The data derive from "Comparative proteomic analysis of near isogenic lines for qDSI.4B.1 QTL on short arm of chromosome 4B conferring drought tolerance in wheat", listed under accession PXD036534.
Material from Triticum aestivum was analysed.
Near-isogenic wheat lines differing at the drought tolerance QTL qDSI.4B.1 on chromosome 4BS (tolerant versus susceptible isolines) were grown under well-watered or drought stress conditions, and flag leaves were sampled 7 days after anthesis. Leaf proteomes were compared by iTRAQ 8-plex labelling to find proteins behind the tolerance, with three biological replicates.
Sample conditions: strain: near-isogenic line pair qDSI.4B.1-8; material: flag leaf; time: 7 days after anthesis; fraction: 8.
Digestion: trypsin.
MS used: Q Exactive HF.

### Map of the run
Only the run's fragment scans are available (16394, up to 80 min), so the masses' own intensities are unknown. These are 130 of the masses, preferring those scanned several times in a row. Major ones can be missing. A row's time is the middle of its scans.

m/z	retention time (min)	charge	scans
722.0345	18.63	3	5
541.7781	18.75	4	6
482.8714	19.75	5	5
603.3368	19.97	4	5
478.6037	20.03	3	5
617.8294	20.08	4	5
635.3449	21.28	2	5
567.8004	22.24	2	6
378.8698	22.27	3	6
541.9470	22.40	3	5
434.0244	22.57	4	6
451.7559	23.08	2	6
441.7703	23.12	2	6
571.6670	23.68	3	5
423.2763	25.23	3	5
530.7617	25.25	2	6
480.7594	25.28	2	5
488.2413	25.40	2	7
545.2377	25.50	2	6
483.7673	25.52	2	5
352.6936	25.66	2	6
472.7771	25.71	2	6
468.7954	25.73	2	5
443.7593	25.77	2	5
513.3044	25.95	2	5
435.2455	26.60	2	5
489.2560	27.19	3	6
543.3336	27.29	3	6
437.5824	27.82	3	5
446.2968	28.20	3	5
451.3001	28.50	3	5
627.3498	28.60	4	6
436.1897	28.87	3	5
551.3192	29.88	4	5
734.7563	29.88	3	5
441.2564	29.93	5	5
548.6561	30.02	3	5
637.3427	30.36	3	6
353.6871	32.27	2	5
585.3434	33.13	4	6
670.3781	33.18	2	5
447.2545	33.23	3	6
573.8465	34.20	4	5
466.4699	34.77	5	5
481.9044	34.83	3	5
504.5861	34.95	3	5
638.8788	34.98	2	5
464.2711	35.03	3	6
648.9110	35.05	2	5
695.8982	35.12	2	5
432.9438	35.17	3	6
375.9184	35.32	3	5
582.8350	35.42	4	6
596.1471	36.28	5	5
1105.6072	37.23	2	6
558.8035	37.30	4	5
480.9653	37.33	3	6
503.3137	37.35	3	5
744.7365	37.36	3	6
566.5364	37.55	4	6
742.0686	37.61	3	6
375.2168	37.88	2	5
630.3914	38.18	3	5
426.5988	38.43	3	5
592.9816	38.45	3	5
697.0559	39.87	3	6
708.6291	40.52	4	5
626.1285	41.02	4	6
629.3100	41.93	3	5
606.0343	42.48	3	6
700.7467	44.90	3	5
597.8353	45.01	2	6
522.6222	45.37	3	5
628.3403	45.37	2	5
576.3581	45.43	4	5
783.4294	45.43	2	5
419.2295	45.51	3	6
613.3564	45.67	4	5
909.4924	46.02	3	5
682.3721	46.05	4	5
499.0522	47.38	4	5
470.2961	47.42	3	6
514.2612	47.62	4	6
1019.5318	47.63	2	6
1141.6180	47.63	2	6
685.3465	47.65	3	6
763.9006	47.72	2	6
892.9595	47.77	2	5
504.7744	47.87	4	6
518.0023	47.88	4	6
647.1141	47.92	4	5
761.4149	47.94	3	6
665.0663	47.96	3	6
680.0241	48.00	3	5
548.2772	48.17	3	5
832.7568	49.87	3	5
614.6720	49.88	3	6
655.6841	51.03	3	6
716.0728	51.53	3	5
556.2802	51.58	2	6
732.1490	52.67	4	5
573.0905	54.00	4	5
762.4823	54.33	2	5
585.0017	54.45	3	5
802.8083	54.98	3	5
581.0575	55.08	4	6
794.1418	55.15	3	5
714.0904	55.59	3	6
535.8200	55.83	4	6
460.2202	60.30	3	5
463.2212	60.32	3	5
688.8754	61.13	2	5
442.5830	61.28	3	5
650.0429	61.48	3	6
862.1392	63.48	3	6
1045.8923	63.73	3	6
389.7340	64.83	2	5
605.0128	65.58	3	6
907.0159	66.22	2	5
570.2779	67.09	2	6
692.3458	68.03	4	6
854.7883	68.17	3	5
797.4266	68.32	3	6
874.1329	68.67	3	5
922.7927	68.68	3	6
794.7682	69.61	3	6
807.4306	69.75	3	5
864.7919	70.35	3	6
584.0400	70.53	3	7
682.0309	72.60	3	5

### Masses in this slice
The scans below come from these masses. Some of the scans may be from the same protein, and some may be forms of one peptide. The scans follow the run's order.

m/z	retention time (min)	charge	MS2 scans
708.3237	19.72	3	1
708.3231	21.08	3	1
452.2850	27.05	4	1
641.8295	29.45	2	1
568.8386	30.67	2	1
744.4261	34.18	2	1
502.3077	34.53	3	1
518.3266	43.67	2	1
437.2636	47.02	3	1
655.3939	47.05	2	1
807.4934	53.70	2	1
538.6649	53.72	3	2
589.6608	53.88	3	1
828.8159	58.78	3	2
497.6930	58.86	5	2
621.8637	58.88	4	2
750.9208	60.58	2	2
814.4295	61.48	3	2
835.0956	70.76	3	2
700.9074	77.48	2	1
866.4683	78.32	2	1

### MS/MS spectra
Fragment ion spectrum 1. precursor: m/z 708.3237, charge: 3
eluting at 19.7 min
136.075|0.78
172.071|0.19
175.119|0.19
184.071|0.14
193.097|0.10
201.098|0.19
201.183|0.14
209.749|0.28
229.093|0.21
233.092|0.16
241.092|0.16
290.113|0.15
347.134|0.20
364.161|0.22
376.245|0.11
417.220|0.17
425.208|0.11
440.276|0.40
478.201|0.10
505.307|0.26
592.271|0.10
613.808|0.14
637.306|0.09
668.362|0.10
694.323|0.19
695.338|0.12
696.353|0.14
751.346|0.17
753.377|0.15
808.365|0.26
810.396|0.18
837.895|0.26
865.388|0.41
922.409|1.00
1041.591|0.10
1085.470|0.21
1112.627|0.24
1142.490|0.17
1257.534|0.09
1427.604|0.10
Ion assignments:
imm Y	136.08
GGG internal	172.07
y1	175.12
GGGG internal	229.09
y4	417.22
y6	637.31
a5	668.36
y7	694.32
b5	696.35
y8	751.35
b6	753.38
y9	808.37
b7	810.40
y10	865.39
y11	922.41
y12	1085.47
y13	1142.49
y18	1427.60
Candidate: (+304.21)-GGGGYGGGGGGYGGGGGGYGGQR
Conf.: 99%
Source protein: RRM domain-containing protein (LOC123119132, A0A3B6MJX3)

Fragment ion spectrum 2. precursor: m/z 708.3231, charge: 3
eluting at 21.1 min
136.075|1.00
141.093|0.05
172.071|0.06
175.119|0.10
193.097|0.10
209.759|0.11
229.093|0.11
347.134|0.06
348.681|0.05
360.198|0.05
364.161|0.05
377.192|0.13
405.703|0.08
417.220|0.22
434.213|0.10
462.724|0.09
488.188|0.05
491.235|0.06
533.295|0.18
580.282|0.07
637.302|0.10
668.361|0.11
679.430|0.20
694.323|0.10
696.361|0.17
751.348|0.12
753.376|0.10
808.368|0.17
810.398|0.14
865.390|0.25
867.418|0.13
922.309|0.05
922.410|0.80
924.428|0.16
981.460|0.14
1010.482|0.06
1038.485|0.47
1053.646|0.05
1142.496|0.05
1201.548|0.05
Same precursor as scan 1. The peaks in common include that scan's y4, y6, y7, y8, y9, y10, y11 and y13.
Ion assignments:
imm Y	136.08
GGG internal	172.07
y1	175.12
GGGG internal	229.09
y3	360.20
y4	417.22
b4	533.30
y5	580.28
y6	637.30
a5	668.36
y7	694.32
b5	696.36
y8	751.35
b6	753.38
y9	808.37
b7	810.40
y10	865.39
b8	867.42
y11	922.41
b10	981.46
b11	1038.49
y13	1142.50
b12	1201.55
Candidate: (+304.21)-GGGGYGGGGGGYGGGGGGYGGQR
Conf.: 99%
Source protein: RRM domain-containing protein (LOC123119132, A0A3B6MJX3)

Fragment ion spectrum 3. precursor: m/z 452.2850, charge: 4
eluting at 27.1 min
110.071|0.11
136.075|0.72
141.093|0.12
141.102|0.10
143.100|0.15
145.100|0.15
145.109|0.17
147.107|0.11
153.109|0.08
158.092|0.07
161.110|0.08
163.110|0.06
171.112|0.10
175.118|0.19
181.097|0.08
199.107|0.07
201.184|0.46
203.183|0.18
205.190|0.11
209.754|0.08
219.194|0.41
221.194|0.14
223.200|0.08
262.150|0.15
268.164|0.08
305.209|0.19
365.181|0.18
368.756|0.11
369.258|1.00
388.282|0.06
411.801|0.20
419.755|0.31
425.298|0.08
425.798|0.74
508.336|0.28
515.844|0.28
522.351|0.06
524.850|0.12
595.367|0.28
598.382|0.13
Ion assignments:
imm Y	136.08
PT-CO internal	171.11
PT-H2O internal	181.10
PT internal	199.11
cleaved tag	305.21
b1²⁺	369.26
b2²⁺	425.80
y2	508.34
b4-H2O²⁺	515.84
b4²⁺	524.85
y3	595.37
Candidate: (+304.21)-K(+304.21)LPTYSGK(+304.21)
Conf.: 65%
Source protein: Membrane insertase YidC/Oxa/ALB C-terminal domain-containing protein (CFC21_045904, A0A9R1FTW7), if the peptide is right

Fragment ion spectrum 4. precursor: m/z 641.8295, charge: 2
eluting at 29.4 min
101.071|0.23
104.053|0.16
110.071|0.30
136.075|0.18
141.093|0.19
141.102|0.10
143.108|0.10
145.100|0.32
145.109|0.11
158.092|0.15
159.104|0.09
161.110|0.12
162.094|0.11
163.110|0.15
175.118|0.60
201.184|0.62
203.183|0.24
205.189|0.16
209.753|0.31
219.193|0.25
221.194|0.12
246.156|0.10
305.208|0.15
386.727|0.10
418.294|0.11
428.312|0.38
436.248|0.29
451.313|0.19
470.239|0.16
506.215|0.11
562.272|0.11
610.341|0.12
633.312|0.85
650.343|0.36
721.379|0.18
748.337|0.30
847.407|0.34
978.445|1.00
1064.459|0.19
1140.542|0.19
Ion assignments:
imm Q	101.07
imm M	104.05
y1-NH3	158.09
y1	175.12
cleaved tag	305.21
b1	436.25
y4	562.27
y5	633.31
b3	650.34
b4	721.38
y6	748.34
y7	847.41
Candidate: (+304.21)-MVDAMQQR
Conf.: 99%
Source protein: EF-hand domain-containing protein (CFC21_083004, A0A9R1L5Q1)

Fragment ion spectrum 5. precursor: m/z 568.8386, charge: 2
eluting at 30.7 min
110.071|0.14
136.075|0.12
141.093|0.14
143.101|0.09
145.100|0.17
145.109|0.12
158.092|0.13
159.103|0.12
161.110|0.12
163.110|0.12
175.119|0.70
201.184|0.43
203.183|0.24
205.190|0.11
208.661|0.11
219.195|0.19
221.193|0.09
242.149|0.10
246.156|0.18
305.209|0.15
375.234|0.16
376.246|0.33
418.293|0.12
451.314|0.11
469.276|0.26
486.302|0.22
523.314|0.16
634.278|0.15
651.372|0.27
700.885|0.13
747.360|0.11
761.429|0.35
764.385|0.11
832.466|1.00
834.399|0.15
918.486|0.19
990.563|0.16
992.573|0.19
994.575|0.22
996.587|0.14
Ion assignments:
y1-NH3	158.09
y1	175.12
cleaved tag	305.21
b1	376.25
y4-NH3	469.28
y4	486.30
b2	523.31
b3	651.37
y6	761.43
Candidate: (+304.21)-AFQPTIR
Conf.: 90%
Source protein: Sec-independent protein translocase protein TATB, chloroplastic (CFC21_109832, A0A9R1MLS9)

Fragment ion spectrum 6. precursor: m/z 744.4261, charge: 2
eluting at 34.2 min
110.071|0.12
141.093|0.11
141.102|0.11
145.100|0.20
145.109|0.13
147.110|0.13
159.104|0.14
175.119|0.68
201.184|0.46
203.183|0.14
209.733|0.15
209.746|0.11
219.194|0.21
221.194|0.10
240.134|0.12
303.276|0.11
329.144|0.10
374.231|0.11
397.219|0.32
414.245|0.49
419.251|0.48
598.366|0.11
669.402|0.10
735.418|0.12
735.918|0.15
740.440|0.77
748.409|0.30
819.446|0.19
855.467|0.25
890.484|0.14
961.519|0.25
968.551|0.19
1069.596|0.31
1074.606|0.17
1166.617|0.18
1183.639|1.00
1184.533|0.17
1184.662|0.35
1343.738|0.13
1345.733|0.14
Ion assignments:
y1	175.12
PAA internal	240.13
DAAA internal	329.14
y4-NH3	397.22
y4	414.25
b1	419.25
y6	598.37
y7	669.40
p-H2O²⁺	735.42
p-NH3²⁺	735.92
y8	740.44
b4	748.41
b5	819.45
y9	855.47
b6	890.48
b7	961.52
y10	968.55
y11	1069.60
b8	1074.61
Candidate: (+304.21)-NTLDAAAIPAAR
Conf.: 99%
Source protein: Alanine--tRNA ligase (LOC123099269, A0A3B6UB30)

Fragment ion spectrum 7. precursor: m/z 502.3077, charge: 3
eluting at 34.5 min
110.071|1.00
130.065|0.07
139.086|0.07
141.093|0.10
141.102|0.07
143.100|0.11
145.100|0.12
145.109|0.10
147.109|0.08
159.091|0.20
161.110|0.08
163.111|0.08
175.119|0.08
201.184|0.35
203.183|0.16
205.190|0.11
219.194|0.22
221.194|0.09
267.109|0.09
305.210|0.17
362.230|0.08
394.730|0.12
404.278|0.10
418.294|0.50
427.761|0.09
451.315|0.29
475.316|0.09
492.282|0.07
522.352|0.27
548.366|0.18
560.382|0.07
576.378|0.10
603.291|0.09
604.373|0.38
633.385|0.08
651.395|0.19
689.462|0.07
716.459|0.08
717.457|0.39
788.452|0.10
Ion assignments:
imm H	110.07
imm W	159.09
HE internal	267.11
cleaved tag	305.21
y4²⁺	394.73
b1	418.29
b4²⁺	427.76
y1	451.32
b5²⁺	492.28
y2	522.35
a2	576.38
b2	604.37
y3-H2O	633.39
y3	651.40
a3	689.46
b3	717.46
y4	788.45
Candidate: (+304.21)-IWLHEAK(+304.21)
Conf.: 99%
Source protein: EF-hand domain-containing protein (LOC123077748, A0A3B6GTQ6)

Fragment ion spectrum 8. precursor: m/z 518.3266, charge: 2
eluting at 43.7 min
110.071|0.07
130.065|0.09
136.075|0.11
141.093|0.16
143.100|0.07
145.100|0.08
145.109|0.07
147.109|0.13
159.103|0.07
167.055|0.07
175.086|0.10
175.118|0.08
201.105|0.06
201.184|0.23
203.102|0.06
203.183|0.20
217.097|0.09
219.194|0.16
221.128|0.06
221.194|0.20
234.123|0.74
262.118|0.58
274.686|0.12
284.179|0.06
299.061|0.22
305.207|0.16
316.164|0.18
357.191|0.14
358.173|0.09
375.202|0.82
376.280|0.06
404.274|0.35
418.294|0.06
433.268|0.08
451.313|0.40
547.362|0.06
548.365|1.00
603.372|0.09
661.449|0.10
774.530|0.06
Ion assignments:
a3	234.12
b3	262.12
b4-H2O	357.19
b4	375.20
y1	451.31
y2	548.37
y3	661.45
y4	774.53
Candidate: FGGLIPK(+304.21)
Conf.: 95%
Source protein: Negatively light-regulated protein (LOC123069503, A0A9R1JTI0)

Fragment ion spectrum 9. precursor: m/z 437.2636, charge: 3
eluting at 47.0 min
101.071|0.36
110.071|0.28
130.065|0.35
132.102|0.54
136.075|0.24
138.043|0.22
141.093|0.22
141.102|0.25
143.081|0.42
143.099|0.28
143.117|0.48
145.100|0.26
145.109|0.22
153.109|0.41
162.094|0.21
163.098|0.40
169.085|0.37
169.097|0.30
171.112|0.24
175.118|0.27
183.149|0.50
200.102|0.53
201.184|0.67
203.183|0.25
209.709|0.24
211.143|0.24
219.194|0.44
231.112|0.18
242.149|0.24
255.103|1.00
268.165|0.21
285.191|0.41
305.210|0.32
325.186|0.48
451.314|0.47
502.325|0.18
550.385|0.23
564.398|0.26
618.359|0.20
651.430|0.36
Ion assignments:
imm Q	101.07
y1	132.10
b2	143.08
b3	200.10
cleaved tag	305.21
y2	564.40
y3	651.43
Candidate: AAGLQFASK(+304.21)I
Conf.: 99%
Source protein: monodehydroascorbate reductase (NADH) (A0A3B6I1X3)

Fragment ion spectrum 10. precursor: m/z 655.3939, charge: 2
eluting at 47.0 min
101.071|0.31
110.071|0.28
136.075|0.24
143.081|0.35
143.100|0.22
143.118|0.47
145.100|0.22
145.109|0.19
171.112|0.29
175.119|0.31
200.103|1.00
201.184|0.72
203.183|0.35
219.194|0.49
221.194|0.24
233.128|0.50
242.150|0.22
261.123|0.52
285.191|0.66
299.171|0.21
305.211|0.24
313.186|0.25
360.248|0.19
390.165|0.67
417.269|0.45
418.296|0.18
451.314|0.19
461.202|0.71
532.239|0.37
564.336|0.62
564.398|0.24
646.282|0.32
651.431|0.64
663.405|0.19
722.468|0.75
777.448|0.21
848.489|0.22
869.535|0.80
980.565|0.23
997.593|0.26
The same neutral mass as scan 9, in a different charge state and at about the same time. Recurring here: that scan's b2, b3, y2 and y3.
Ion assignments:
imm Q	101.07
b2	143.08
b3	200.10
AGL internal	242.15
a4	285.19
GLQ internal	299.17
cleaved tag	305.21
b4	313.19
y2	564.40
y3	651.43
y4	722.47
y5	869.54
y6-NH3	980.57
y6	997.59
Candidate: AAGLQFASK(+304.21)I
Conf.: 99%
Source protein: monodehydroascorbate reductase (NADH) (A0A3B6I1X3)

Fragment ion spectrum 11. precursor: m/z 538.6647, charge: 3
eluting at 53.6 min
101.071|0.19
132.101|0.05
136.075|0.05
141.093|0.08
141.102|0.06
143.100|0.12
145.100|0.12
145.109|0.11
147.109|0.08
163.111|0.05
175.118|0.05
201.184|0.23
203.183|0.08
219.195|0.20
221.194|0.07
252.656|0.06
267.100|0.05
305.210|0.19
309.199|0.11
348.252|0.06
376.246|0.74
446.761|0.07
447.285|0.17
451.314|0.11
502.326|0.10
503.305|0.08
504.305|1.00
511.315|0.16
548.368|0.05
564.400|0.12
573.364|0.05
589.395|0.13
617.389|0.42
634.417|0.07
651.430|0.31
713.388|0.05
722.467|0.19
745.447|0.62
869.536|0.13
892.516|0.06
Relative to scan 10, this peptide measures about 304.20 Da heavier. Shared peaks include scan 10's y2, y3, y4 and y5. Shifted by that mass: scan 10's b2 to 447.29, b3 to 504.31, b4 to 617.39.
Ion assignments:
imm Q	101.07
y1	132.10
cleaved tag	305.21
a1	348.25
b1	376.25
b2	447.29
b3	504.31
y2	564.40
a4	589.40
b4	617.39
y3	651.43
y4	722.47
b5	745.45
y5	869.54
b6	892.52
Candidate: (+304.21)-AAGLQFASK(+304.21)I
Conf.: 99%
Source protein: monodehydroascorbate reductase (NADH) (A0A3B6I1X3)

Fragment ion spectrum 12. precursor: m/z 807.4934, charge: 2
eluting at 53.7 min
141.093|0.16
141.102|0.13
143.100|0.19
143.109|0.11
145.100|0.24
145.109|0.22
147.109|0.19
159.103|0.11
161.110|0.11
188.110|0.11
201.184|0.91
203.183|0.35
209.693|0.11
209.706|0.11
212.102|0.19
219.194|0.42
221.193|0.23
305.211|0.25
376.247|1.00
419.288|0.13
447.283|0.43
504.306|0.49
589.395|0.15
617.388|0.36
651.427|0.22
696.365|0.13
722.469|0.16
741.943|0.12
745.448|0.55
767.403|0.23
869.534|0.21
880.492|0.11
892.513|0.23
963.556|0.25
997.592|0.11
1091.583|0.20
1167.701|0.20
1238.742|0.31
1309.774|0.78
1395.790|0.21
Same neutral mass as scan 11, at another charge and at about the same time. Recurring here: scan 11's b2, b3, b4, b5, b6, y3, y4 and y5.
Ion assignments:
cleaved tag	305.21
b1	376.25
a2	419.29
b2	447.28
b3	504.31
a4	589.40
b4	617.39
y3	651.43
y4	722.47
b9²⁺	741.94
b5	745.45
y5	869.53
b6	892.51
b7	963.56
y6	997.59
y8	1167.70
y9	1238.74
Candidate: (+304.21)-AAGLQFASK(+304.21)I
Conf.: 99%
Source protein: monodehydroascorbate reductase (NADH) (A0A3B6I1X3)

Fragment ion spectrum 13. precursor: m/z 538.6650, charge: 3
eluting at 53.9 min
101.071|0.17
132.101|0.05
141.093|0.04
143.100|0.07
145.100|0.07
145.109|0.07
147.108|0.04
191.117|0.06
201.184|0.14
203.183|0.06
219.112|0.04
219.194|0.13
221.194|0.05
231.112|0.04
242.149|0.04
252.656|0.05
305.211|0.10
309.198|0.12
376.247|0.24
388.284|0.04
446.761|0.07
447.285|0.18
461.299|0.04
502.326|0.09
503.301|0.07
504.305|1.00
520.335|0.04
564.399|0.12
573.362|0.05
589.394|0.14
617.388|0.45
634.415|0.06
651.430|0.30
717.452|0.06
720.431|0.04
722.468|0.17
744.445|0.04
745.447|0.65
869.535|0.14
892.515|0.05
The same precursor as scan 11 and at about the same time. The peaks in common include that scan's b4, b5, b6, y1, y2, y3, y4 and y5.
Ion assignments:
imm Q	101.07
y1	132.10
FA-CO internal	191.12
FA internal	219.11
LQ internal	242.15
cleaved tag	305.21
b1	376.25
b2	447.29
SK(+304.21)-H2O internal	502.33
b3	504.31
SK(+304.21) internal	520.34
y2	564.40
a4	589.39
b4	617.39
y3	651.43
a5	717.45
y4	722.47
b5	745.45
y5	869.54
b6	892.52
Candidate: (+304.21)-AAGLQFASK(+304.21)I
Conf.: 99%
Source protein: monodehydroascorbate reductase (NADH) (A0A3B6I1X3)

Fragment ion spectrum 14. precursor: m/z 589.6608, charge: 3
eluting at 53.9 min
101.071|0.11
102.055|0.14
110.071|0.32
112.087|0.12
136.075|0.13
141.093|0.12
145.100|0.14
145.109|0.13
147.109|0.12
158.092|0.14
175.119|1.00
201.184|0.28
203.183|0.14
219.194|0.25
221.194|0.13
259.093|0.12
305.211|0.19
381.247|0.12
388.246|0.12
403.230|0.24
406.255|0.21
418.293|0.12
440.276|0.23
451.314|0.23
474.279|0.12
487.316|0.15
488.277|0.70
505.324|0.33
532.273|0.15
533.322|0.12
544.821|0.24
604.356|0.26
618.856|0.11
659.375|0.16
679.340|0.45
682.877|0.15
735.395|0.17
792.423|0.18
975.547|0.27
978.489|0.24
Ion assignments:
imm Q	101.07
imm E	102.06
imm R-NH3	112.09
y1-NH3	158.09
y1	175.12
cleaved tag	305.21
y3	403.23
b6²⁺	488.28
y4	532.27
b7²⁺	544.82
b3-NH3	659.38
y5	679.34
b9²⁺	682.88
y6	792.42
b6	975.55
y8	978.49
Candidate: (+304.21)-RSQLGEIFELDR
Conf.: 99%
Source protein: Photosystem II CP47 reaction center protein (psbB, P24065)

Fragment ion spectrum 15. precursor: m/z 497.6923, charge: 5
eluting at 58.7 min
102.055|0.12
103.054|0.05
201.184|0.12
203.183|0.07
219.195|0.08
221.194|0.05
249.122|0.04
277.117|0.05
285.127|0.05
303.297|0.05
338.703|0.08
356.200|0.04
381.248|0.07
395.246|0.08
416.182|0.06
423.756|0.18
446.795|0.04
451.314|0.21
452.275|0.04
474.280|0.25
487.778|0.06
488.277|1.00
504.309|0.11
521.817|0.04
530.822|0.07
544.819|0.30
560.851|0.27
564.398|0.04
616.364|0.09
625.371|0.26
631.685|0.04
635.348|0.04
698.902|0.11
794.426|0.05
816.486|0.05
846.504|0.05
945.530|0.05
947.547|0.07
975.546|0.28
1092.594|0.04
Compared with scan 14, this peptide measures about 717.46 Da heavier. Recurring here: scan 14's b6, b6²⁺ and b7²⁺.
Ion assignments:
imm E	102.06
FE-CO internal	249.12
FE internal	277.12
b3²⁺	338.70
b4²⁺	395.25
b5²⁺	423.76
y5²⁺	446.80
y1	451.31
b6²⁺	488.28
y6²⁺	504.31
b7²⁺	544.82
y7²⁺	560.85
y2	564.40
y8-H2O²⁺	616.36
y8²⁺	625.37
y9²⁺	698.90
b5	846.50
a6	947.55
b6	975.55
Candidate: (+304.21)-RSQLGEIFELDRATLK(+304.21)
Conf.: 99%
Source protein: Photosystem II CP47 reaction center protein (psbB, P24065)

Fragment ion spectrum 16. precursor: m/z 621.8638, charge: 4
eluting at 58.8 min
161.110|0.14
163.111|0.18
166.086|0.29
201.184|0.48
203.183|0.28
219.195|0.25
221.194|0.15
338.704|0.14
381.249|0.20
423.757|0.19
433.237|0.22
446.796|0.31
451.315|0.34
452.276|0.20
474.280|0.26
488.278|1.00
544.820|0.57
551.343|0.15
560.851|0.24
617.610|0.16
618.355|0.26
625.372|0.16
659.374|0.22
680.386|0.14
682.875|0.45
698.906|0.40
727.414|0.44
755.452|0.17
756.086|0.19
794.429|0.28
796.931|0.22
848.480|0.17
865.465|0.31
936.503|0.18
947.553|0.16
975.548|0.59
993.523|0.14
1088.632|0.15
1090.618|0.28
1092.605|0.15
Same neutral mass as scan 15, in a different charge state and at about the same time. Shared peaks include that scan's b6, b6²⁺, b7²⁺, y1, y5²⁺, y7²⁺, y8²⁺ and y9²⁺.
Ion assignments:
b3²⁺	338.70
b5²⁺	423.76
y5²⁺	446.80
y1	451.32
b6²⁺	488.28
b7²⁺	544.82
y7²⁺	560.85
p-NH3⁴⁺	617.61
b8²⁺	618.36
y8²⁺	625.37
b3-NH3	659.37
b9²⁺	682.88
y9²⁺	698.91
y10²⁺	755.45
b11²⁺	796.93
y12²⁺	848.48
a6	947.55
b6	975.55
b7	1088.63
Candidate: (+304.21)-RSQLGEIFELDRATLK(+304.21)
Conf.: 99%
Source protein: Photosystem II CP47 reaction center protein (psbB, P24065)

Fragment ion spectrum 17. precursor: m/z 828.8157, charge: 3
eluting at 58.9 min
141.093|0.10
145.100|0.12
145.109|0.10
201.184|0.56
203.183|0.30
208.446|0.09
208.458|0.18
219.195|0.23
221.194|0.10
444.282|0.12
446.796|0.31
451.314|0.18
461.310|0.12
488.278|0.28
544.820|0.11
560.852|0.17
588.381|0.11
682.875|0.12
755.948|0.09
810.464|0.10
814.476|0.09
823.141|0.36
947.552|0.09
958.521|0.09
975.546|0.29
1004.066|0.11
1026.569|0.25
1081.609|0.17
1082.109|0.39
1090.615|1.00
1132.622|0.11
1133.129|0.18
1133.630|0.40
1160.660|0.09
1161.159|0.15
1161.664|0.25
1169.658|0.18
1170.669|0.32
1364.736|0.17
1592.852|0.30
Same neutral mass as scan 15, at another charge and at about the same time. Shared peaks include scan 15's b6, b6²⁺, b7²⁺, y1, y5²⁺ and y7²⁺.
Ion assignments:
y5²⁺	446.80
y1	451.31
b1	461.31
b6²⁺	488.28
b7²⁺	544.82
y7²⁺	560.85
b9²⁺	682.88
p-NH3³⁺	823.14
a6	947.55
b6-NH3	958.52
b6	975.55
b9	1364.74
b11	1592.85
Candidate: (+304.21)-RSQLGEIFELDRATLK(+304.21)
Conf.: 90%
Source protein: Photosystem II CP47 reaction center protein (psbB, P24065)

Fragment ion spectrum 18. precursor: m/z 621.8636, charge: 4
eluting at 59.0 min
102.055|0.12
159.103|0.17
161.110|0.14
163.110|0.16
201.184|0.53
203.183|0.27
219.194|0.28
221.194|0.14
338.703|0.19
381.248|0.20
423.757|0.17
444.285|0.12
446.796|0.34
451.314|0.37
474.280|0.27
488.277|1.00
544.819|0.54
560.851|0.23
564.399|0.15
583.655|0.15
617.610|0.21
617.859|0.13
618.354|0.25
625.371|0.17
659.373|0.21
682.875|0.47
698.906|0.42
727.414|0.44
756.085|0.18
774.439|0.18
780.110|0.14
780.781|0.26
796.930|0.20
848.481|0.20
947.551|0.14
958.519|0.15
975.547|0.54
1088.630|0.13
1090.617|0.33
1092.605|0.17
Same neutral mass as scan 17, at another charge and at about the same time. Shared peaks include scan 17's b6, b6²⁺, b7²⁺, b9²⁺, y1, y5²⁺ and y7²⁺.
Ion assignments:
imm E	102.06
b3²⁺	338.70
b5²⁺	423.76
y5²⁺	446.80
y1	451.31
b6²⁺	488.28
b7²⁺	544.82
y7²⁺	560.85
y2	564.40
b12³⁺	583.66
p-NH3⁴⁺	617.61
p-NH3⁴⁺ iso1	617.86
b8²⁺	618.35
y8²⁺	625.37
b3-NH3	659.37
b9²⁺	682.88
y9²⁺	698.91
b11²⁺	796.93
y12²⁺	848.48
a6	947.55
b6-NH3	958.52
b6	975.55
b7	1088.63
Candidate: (+304.21)-RSQLGEIFELDRATLK(+304.21)
Conf.: 99%
Source protein: Photosystem II CP47 reaction center protein (psbB, P24065)

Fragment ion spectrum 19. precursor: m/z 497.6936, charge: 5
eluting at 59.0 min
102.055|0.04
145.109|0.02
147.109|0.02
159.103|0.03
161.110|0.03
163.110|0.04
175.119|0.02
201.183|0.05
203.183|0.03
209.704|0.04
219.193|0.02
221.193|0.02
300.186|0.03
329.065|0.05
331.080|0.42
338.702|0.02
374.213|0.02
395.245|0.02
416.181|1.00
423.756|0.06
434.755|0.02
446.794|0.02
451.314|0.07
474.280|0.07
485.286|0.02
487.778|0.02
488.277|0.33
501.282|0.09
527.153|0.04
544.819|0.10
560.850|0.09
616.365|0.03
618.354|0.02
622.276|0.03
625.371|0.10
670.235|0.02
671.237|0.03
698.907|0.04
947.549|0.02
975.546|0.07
Same neutral mass as scan 16, at another charge and at about the same time. Recurring here: scan 16's b6²⁺, b7²⁺, b8²⁺, y1, y5²⁺, y7²⁺, y8²⁺ and y9²⁺.
Ion assignments:
imm E	102.06
b3²⁺	338.70
b4²⁺	395.25
b5²⁺	423.76
y5²⁺	446.79
y1	451.31
b6²⁺	488.28
b7²⁺	544.82
y7²⁺	560.85
y8-H2O²⁺	616.37
b8²⁺	618.35
y8²⁺	625.37
y9²⁺	698.91
a6	947.55
b6	975.55
Candidate: (+304.21)-RSQLGEIFELDRATLK(+304.21)
Conf.: 99%
Source protein: Photosystem II CP47 reaction center protein (psbB, P24065)

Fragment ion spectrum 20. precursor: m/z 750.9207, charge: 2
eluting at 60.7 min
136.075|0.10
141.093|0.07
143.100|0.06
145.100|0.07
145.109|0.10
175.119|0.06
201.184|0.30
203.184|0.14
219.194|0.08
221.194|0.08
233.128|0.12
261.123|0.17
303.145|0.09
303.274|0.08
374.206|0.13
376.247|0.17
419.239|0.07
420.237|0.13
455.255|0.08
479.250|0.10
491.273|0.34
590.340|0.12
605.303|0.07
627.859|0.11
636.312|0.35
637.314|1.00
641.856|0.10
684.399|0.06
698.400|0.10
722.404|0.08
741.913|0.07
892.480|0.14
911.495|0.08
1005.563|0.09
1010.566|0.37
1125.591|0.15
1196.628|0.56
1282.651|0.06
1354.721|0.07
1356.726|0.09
Ion assignments:
imm Y	136.08
LPY internal	374.21
b1	376.25
VYR internal	419.24
b5²⁺	455.26
y4	479.25
b2	491.27
b3	590.34
b8²⁺	641.86
b9²⁺	698.40
p-H2O²⁺	741.91
b5-NH3	892.48
y7	911.50
b6-NH3	1005.56
y8	1010.57
y9	1125.59
Candidate: (+304.21)-ADVYRLPYLS
Conf.: 99%
Source protein: AB hydrolase-1 domain-containing protein (CFC21_026042, A0A9R1JBW7)

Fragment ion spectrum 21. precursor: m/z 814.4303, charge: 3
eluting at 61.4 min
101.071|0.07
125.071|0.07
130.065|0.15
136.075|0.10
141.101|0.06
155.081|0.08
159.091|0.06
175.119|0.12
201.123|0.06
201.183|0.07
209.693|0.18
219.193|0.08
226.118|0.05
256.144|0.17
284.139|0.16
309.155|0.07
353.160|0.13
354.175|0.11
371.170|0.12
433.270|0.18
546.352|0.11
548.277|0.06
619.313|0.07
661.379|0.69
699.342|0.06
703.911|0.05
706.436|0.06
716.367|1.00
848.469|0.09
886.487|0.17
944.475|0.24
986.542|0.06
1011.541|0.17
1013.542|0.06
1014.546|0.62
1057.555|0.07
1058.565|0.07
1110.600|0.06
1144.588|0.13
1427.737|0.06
Ion assignments:
imm Q	101.07
PG internal	155.08
imm W	159.09
y1	175.12
SI internal	201.12
QP internal	226.12
PW-CO internal	256.14
PW internal	284.14
PWS-H2O internal	353.16
PGAQ internal	354.18
PWS internal	371.17
b1	433.27
b2	546.35
y6	548.28
y7	619.31
b3	661.38
y8-NH3	699.34
y8	716.37
b6	886.49
y10	944.48
b7	1014.55
y11	1057.56
y11 iso1	1058.57
y12	1144.59
y14	1427.74
Candidate: (+304.21)-QLDPGAQPWSIEVPAGTTGGR
Conf.: 99%
Source protein: Uncharacterized protein (CFC21_060123, A0A9R1GT30)

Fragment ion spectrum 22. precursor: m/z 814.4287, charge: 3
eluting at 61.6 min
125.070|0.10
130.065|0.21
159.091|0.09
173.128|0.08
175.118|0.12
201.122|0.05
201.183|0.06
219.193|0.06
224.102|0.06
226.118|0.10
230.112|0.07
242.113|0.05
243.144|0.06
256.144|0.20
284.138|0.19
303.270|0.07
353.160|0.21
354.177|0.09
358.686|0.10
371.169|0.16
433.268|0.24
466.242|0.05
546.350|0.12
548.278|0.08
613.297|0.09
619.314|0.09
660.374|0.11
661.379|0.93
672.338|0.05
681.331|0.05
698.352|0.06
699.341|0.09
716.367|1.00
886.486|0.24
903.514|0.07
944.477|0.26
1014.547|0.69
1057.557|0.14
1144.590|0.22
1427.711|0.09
Same precursor as scan 21 and at about the same time. Shared peaks include scan 21's y1, y6, y7, y8, y10, y11, y12 and y14.
Ion assignments:
imm W	159.09
SI-CO internal	173.13
y1	175.12
SI internal	201.12
QP internal	226.12
AGT internal	230.11
PW-CO internal	256.14
PW internal	284.14
PWS-H2O internal	353.16
PGAQ internal	354.18
y8²⁺	358.69
PWS internal	371.17
b1	433.27
b2	546.35
y6	548.28
PWSIE internal	613.30
y7	619.31
b3	661.38
y8-H2O	698.35
y8-NH3	699.34
y8	716.37
b6	886.49
y10	944.48
b7	1014.55
y11	1057.56
y12	1144.59
y14	1427.71
Candidate: (+304.21)-QLDPGAQPWSIEVPAGTTGGR
Conf.: 99%
Source protein: Uncharacterized protein (CFC21_060123, A0A9R1GT30)

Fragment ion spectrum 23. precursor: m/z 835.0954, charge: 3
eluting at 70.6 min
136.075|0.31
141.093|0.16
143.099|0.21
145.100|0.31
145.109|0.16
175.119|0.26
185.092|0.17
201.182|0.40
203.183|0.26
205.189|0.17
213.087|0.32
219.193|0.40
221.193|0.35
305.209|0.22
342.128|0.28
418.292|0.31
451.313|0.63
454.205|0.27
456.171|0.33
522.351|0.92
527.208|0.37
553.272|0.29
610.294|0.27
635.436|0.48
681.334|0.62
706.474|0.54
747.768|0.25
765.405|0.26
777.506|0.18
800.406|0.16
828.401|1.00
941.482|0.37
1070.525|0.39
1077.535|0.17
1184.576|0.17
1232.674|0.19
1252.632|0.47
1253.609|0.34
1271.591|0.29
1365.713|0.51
Ion assignments:
SP internal	185.09
PD internal	213.09
cleaved tag	305.21
PDE internal	342.13
y1	451.31
b1	454.21
PDEN internal	456.17
y2	522.35
PDENA internal	527.21
b2	553.27
b3	610.29
y3	635.44
b4	681.33
y4	706.47
y5	777.51
a5	800.41
b5	828.40
b6	941.48
b7	1070.53
b9	1184.58
y9	1232.67
b10-H2O	1253.61
b10	1271.59
Candidate: (+304.21)-C(+45.99)VGAFLEGGSPDENAAIAK(+304.21)
Conf.: 99%
Source protein: monodehydroascorbate reductase (NADH) (A0A3B6I1X3)

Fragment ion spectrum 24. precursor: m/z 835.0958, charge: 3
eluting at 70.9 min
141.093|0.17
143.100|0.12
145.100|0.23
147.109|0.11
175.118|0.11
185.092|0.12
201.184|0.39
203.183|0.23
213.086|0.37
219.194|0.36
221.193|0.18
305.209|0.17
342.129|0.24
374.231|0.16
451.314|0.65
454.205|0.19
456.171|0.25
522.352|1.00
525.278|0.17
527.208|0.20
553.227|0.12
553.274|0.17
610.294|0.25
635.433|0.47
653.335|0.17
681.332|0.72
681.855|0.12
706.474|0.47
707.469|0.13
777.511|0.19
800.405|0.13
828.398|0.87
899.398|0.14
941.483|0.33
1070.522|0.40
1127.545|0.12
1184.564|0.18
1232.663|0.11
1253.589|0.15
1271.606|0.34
Same precursor as scan 23 and at about the same time. The peaks in common include scan 23's b9, b10, y1, y2, y3, y4, y5 and y9.
Ion assignments:
SP internal	185.09
PD internal	213.09
cleaved tag	305.21
PDE internal	342.13
y1	451.31
b1	454.21
PDEN internal	456.17
y2	522.35
a2	525.28
PDENA internal	527.21
b2	553.27
b3	610.29
y3	635.43
a4	653.34
b4	681.33
y4	706.47
y5	777.51
a5	800.41
b5	828.40
b6	941.48
b7	1070.52
b8	1127.55
b9	1184.56
y9	1232.66
b10-H2O	1253.59
b10	1271.61
Candidate: (+304.21)-C(+45.99)VGAFLEGGSPDENAAIAK(+304.21)
Conf.: 99%
Source protein: monodehydroascorbate reductase (NADH) (A0A3B6I1X3)

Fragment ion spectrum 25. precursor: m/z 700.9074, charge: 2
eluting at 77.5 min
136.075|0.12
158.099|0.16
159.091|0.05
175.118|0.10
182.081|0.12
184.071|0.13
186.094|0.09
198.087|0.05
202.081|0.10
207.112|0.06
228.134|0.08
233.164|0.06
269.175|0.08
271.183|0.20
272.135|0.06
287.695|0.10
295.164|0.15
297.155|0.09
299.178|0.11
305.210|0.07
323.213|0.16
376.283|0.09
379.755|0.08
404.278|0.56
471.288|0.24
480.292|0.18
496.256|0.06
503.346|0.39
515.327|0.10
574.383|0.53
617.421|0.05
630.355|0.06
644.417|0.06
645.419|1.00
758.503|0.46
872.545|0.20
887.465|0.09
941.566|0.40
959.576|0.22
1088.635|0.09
Ion assignments:
imm Y	136.08
y1	182.08
NS-H2O internal	184.07
NS internal	202.08
LN internal	228.13
y2	295.16
cleaved tag	305.21
a1	376.28
b1	404.28
b2	503.35
b3	574.38
a4	617.42
b4	645.42
b5	758.50
b6	872.55
b7-H2O	941.57
b7	959.58
b8-H2O	1088.64
Candidate: (+304.21)-VVAALNSFLY
Conf.: 99%
Source protein: AB hydrolase-1 domain-containing protein (CFC21_026042, A0A9R1JBW7)

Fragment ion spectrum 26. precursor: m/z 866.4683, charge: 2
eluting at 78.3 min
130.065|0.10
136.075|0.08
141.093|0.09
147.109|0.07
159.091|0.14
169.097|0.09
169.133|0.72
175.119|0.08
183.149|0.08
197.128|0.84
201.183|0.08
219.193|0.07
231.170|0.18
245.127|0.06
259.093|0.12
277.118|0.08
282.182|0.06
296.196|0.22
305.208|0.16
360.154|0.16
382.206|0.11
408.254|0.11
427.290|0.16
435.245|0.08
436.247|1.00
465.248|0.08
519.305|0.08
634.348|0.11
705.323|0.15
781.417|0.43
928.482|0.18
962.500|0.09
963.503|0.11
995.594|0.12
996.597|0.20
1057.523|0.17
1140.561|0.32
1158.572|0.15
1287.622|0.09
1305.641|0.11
Ion assignments:
PV-CO internal	169.13
PV internal	197.13
y2	231.17
FP internal	245.13
FE internal	277.12
PVV internal	296.20
cleaved tag	305.21
a1	408.25
y4	427.29
b1	436.25
b3	634.35
b4	781.42
b5	928.48
b6	1057.52
b7-H2O	1140.56
b7	1158.57
b8-H2O	1287.62
b8	1305.64
Candidate: (+304.21)-MPTFFETFPVVL
Conf.: 99%
Source protein: Photosystem II CP47 reaction center protein (psbB, P24065)

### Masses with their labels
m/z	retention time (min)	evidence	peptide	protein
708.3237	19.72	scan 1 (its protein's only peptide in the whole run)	(+304.21)-GGGGYGGGGGGYGGGGGGYGGQR	RRM domain-containing protein (A0A3B6MJX3) (rests on one peptide)
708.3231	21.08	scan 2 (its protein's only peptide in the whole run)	(+304.21)-GGGGYGGGGGGYGGGGGGYGGQR	RRM domain-containing protein (A0A3B6MJX3) (rests on one peptide)
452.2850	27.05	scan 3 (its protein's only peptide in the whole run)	(+304.21)-K(+304.21)LPTYSGK(+304.21) (uncertain)	Membrane insertase YidC/Oxa/ALB C-terminal domain-containing protein (A0A9R1FTW7), if the peptide is right (rests on one peptide)
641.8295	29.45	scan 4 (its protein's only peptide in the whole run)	(+304.21)-MVDAMQQR	EF-hand domain-containing protein (A0A9R1L5Q1) (rests on one peptide)
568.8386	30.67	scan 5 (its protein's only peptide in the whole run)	(+304.21)-AFQPTIR	Sec-independent protein translocase protein TATB, chloroplastic (A0A9R1MLS9) (rests on one peptide)
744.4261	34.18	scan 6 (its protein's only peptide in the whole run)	(+304.21)-NTLDAAAIPAAR	Alanine--tRNA ligase (A0A3B6UB30) (rests on one peptide)
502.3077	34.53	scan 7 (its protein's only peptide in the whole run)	(+304.21)-IWLHEAK(+304.21)	EF-hand domain-containing protein (A0A3B6GTQ6) (rests on one peptide)
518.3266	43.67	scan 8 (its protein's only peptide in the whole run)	FGGLIPK(+304.21)	Negatively light-regulated protein (A0A9R1JTI0) (rests on one peptide)
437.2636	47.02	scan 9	AAGLQFASK(+304.21)I	monodehydroascorbate reductase (NADH) (A0A3B6I1X3)
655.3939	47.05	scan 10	AAGLQFASK(+304.21)I	monodehydroascorbate reductase (NADH) (A0A3B6I1X3)
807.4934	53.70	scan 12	(+304.21)-AAGLQFASK(+304.21)I	monodehydroascorbate reductase (NADH) (A0A3B6I1X3)
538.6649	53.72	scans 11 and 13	(+304.21)-AAGLQFASK(+304.21)I	monodehydroascorbate reductase (NADH) (A0A3B6I1X3)
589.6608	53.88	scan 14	(+304.21)-RSQLGEIFELDR	psbB
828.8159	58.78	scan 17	(+304.21)-RSQLGEIFELDRATLK(+304.21)	psbB
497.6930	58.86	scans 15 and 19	(+304.21)-RSQLGEIFELDRATLK(+304.21)	psbB
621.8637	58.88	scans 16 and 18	(+304.21)-RSQLGEIFELDRATLK(+304.21)	psbB
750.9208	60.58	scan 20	(+304.21)-ADVYRLPYLS	AB hydrolase-1 domain-containing protein (A0A9R1JBW7)
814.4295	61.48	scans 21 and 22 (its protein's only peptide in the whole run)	(+304.21)-QLDPGAQPWSIEVPAGTTGGR	Uncharacterized protein (A0A9R1GT30) (rests on one peptide)
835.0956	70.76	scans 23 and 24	(+304.21)-C(+45.99)VGAFLEGGSPDENAAIAK(+304.21)	monodehydroascorbate reductase (NADH) (A0A3B6I1X3)
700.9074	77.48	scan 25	(+304.21)-VVAALNSFLY	AB hydrolase-1 domain-containing protein (A0A9R1JBW7)
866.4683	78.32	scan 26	(+304.21)-MPTFFETFPVVL	psbB

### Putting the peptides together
- Scans 9, 10, 11, 12, 13, 23 and 24: 2 peptides of monodehydroascorbate reductase (NADH) (A0A3B6I1X3). These scans cover residues 392-410 and 426-435 of its 435 residues.
- Scans 14, 15, 16, 17, 18, 19 and 26: 3 peptides of Photosystem II CP47 reaction center protein (psbB, P24065). These scans cover residues 359-370 and 423-438 of its 508 residues.
- Scans 20 and 25: 2 peptides of AB hydrolase-1 domain-containing protein (CFC21_026042, A0A9R1JBW7). These scans cover residues 299-308 and 392-401 of its 401 residues.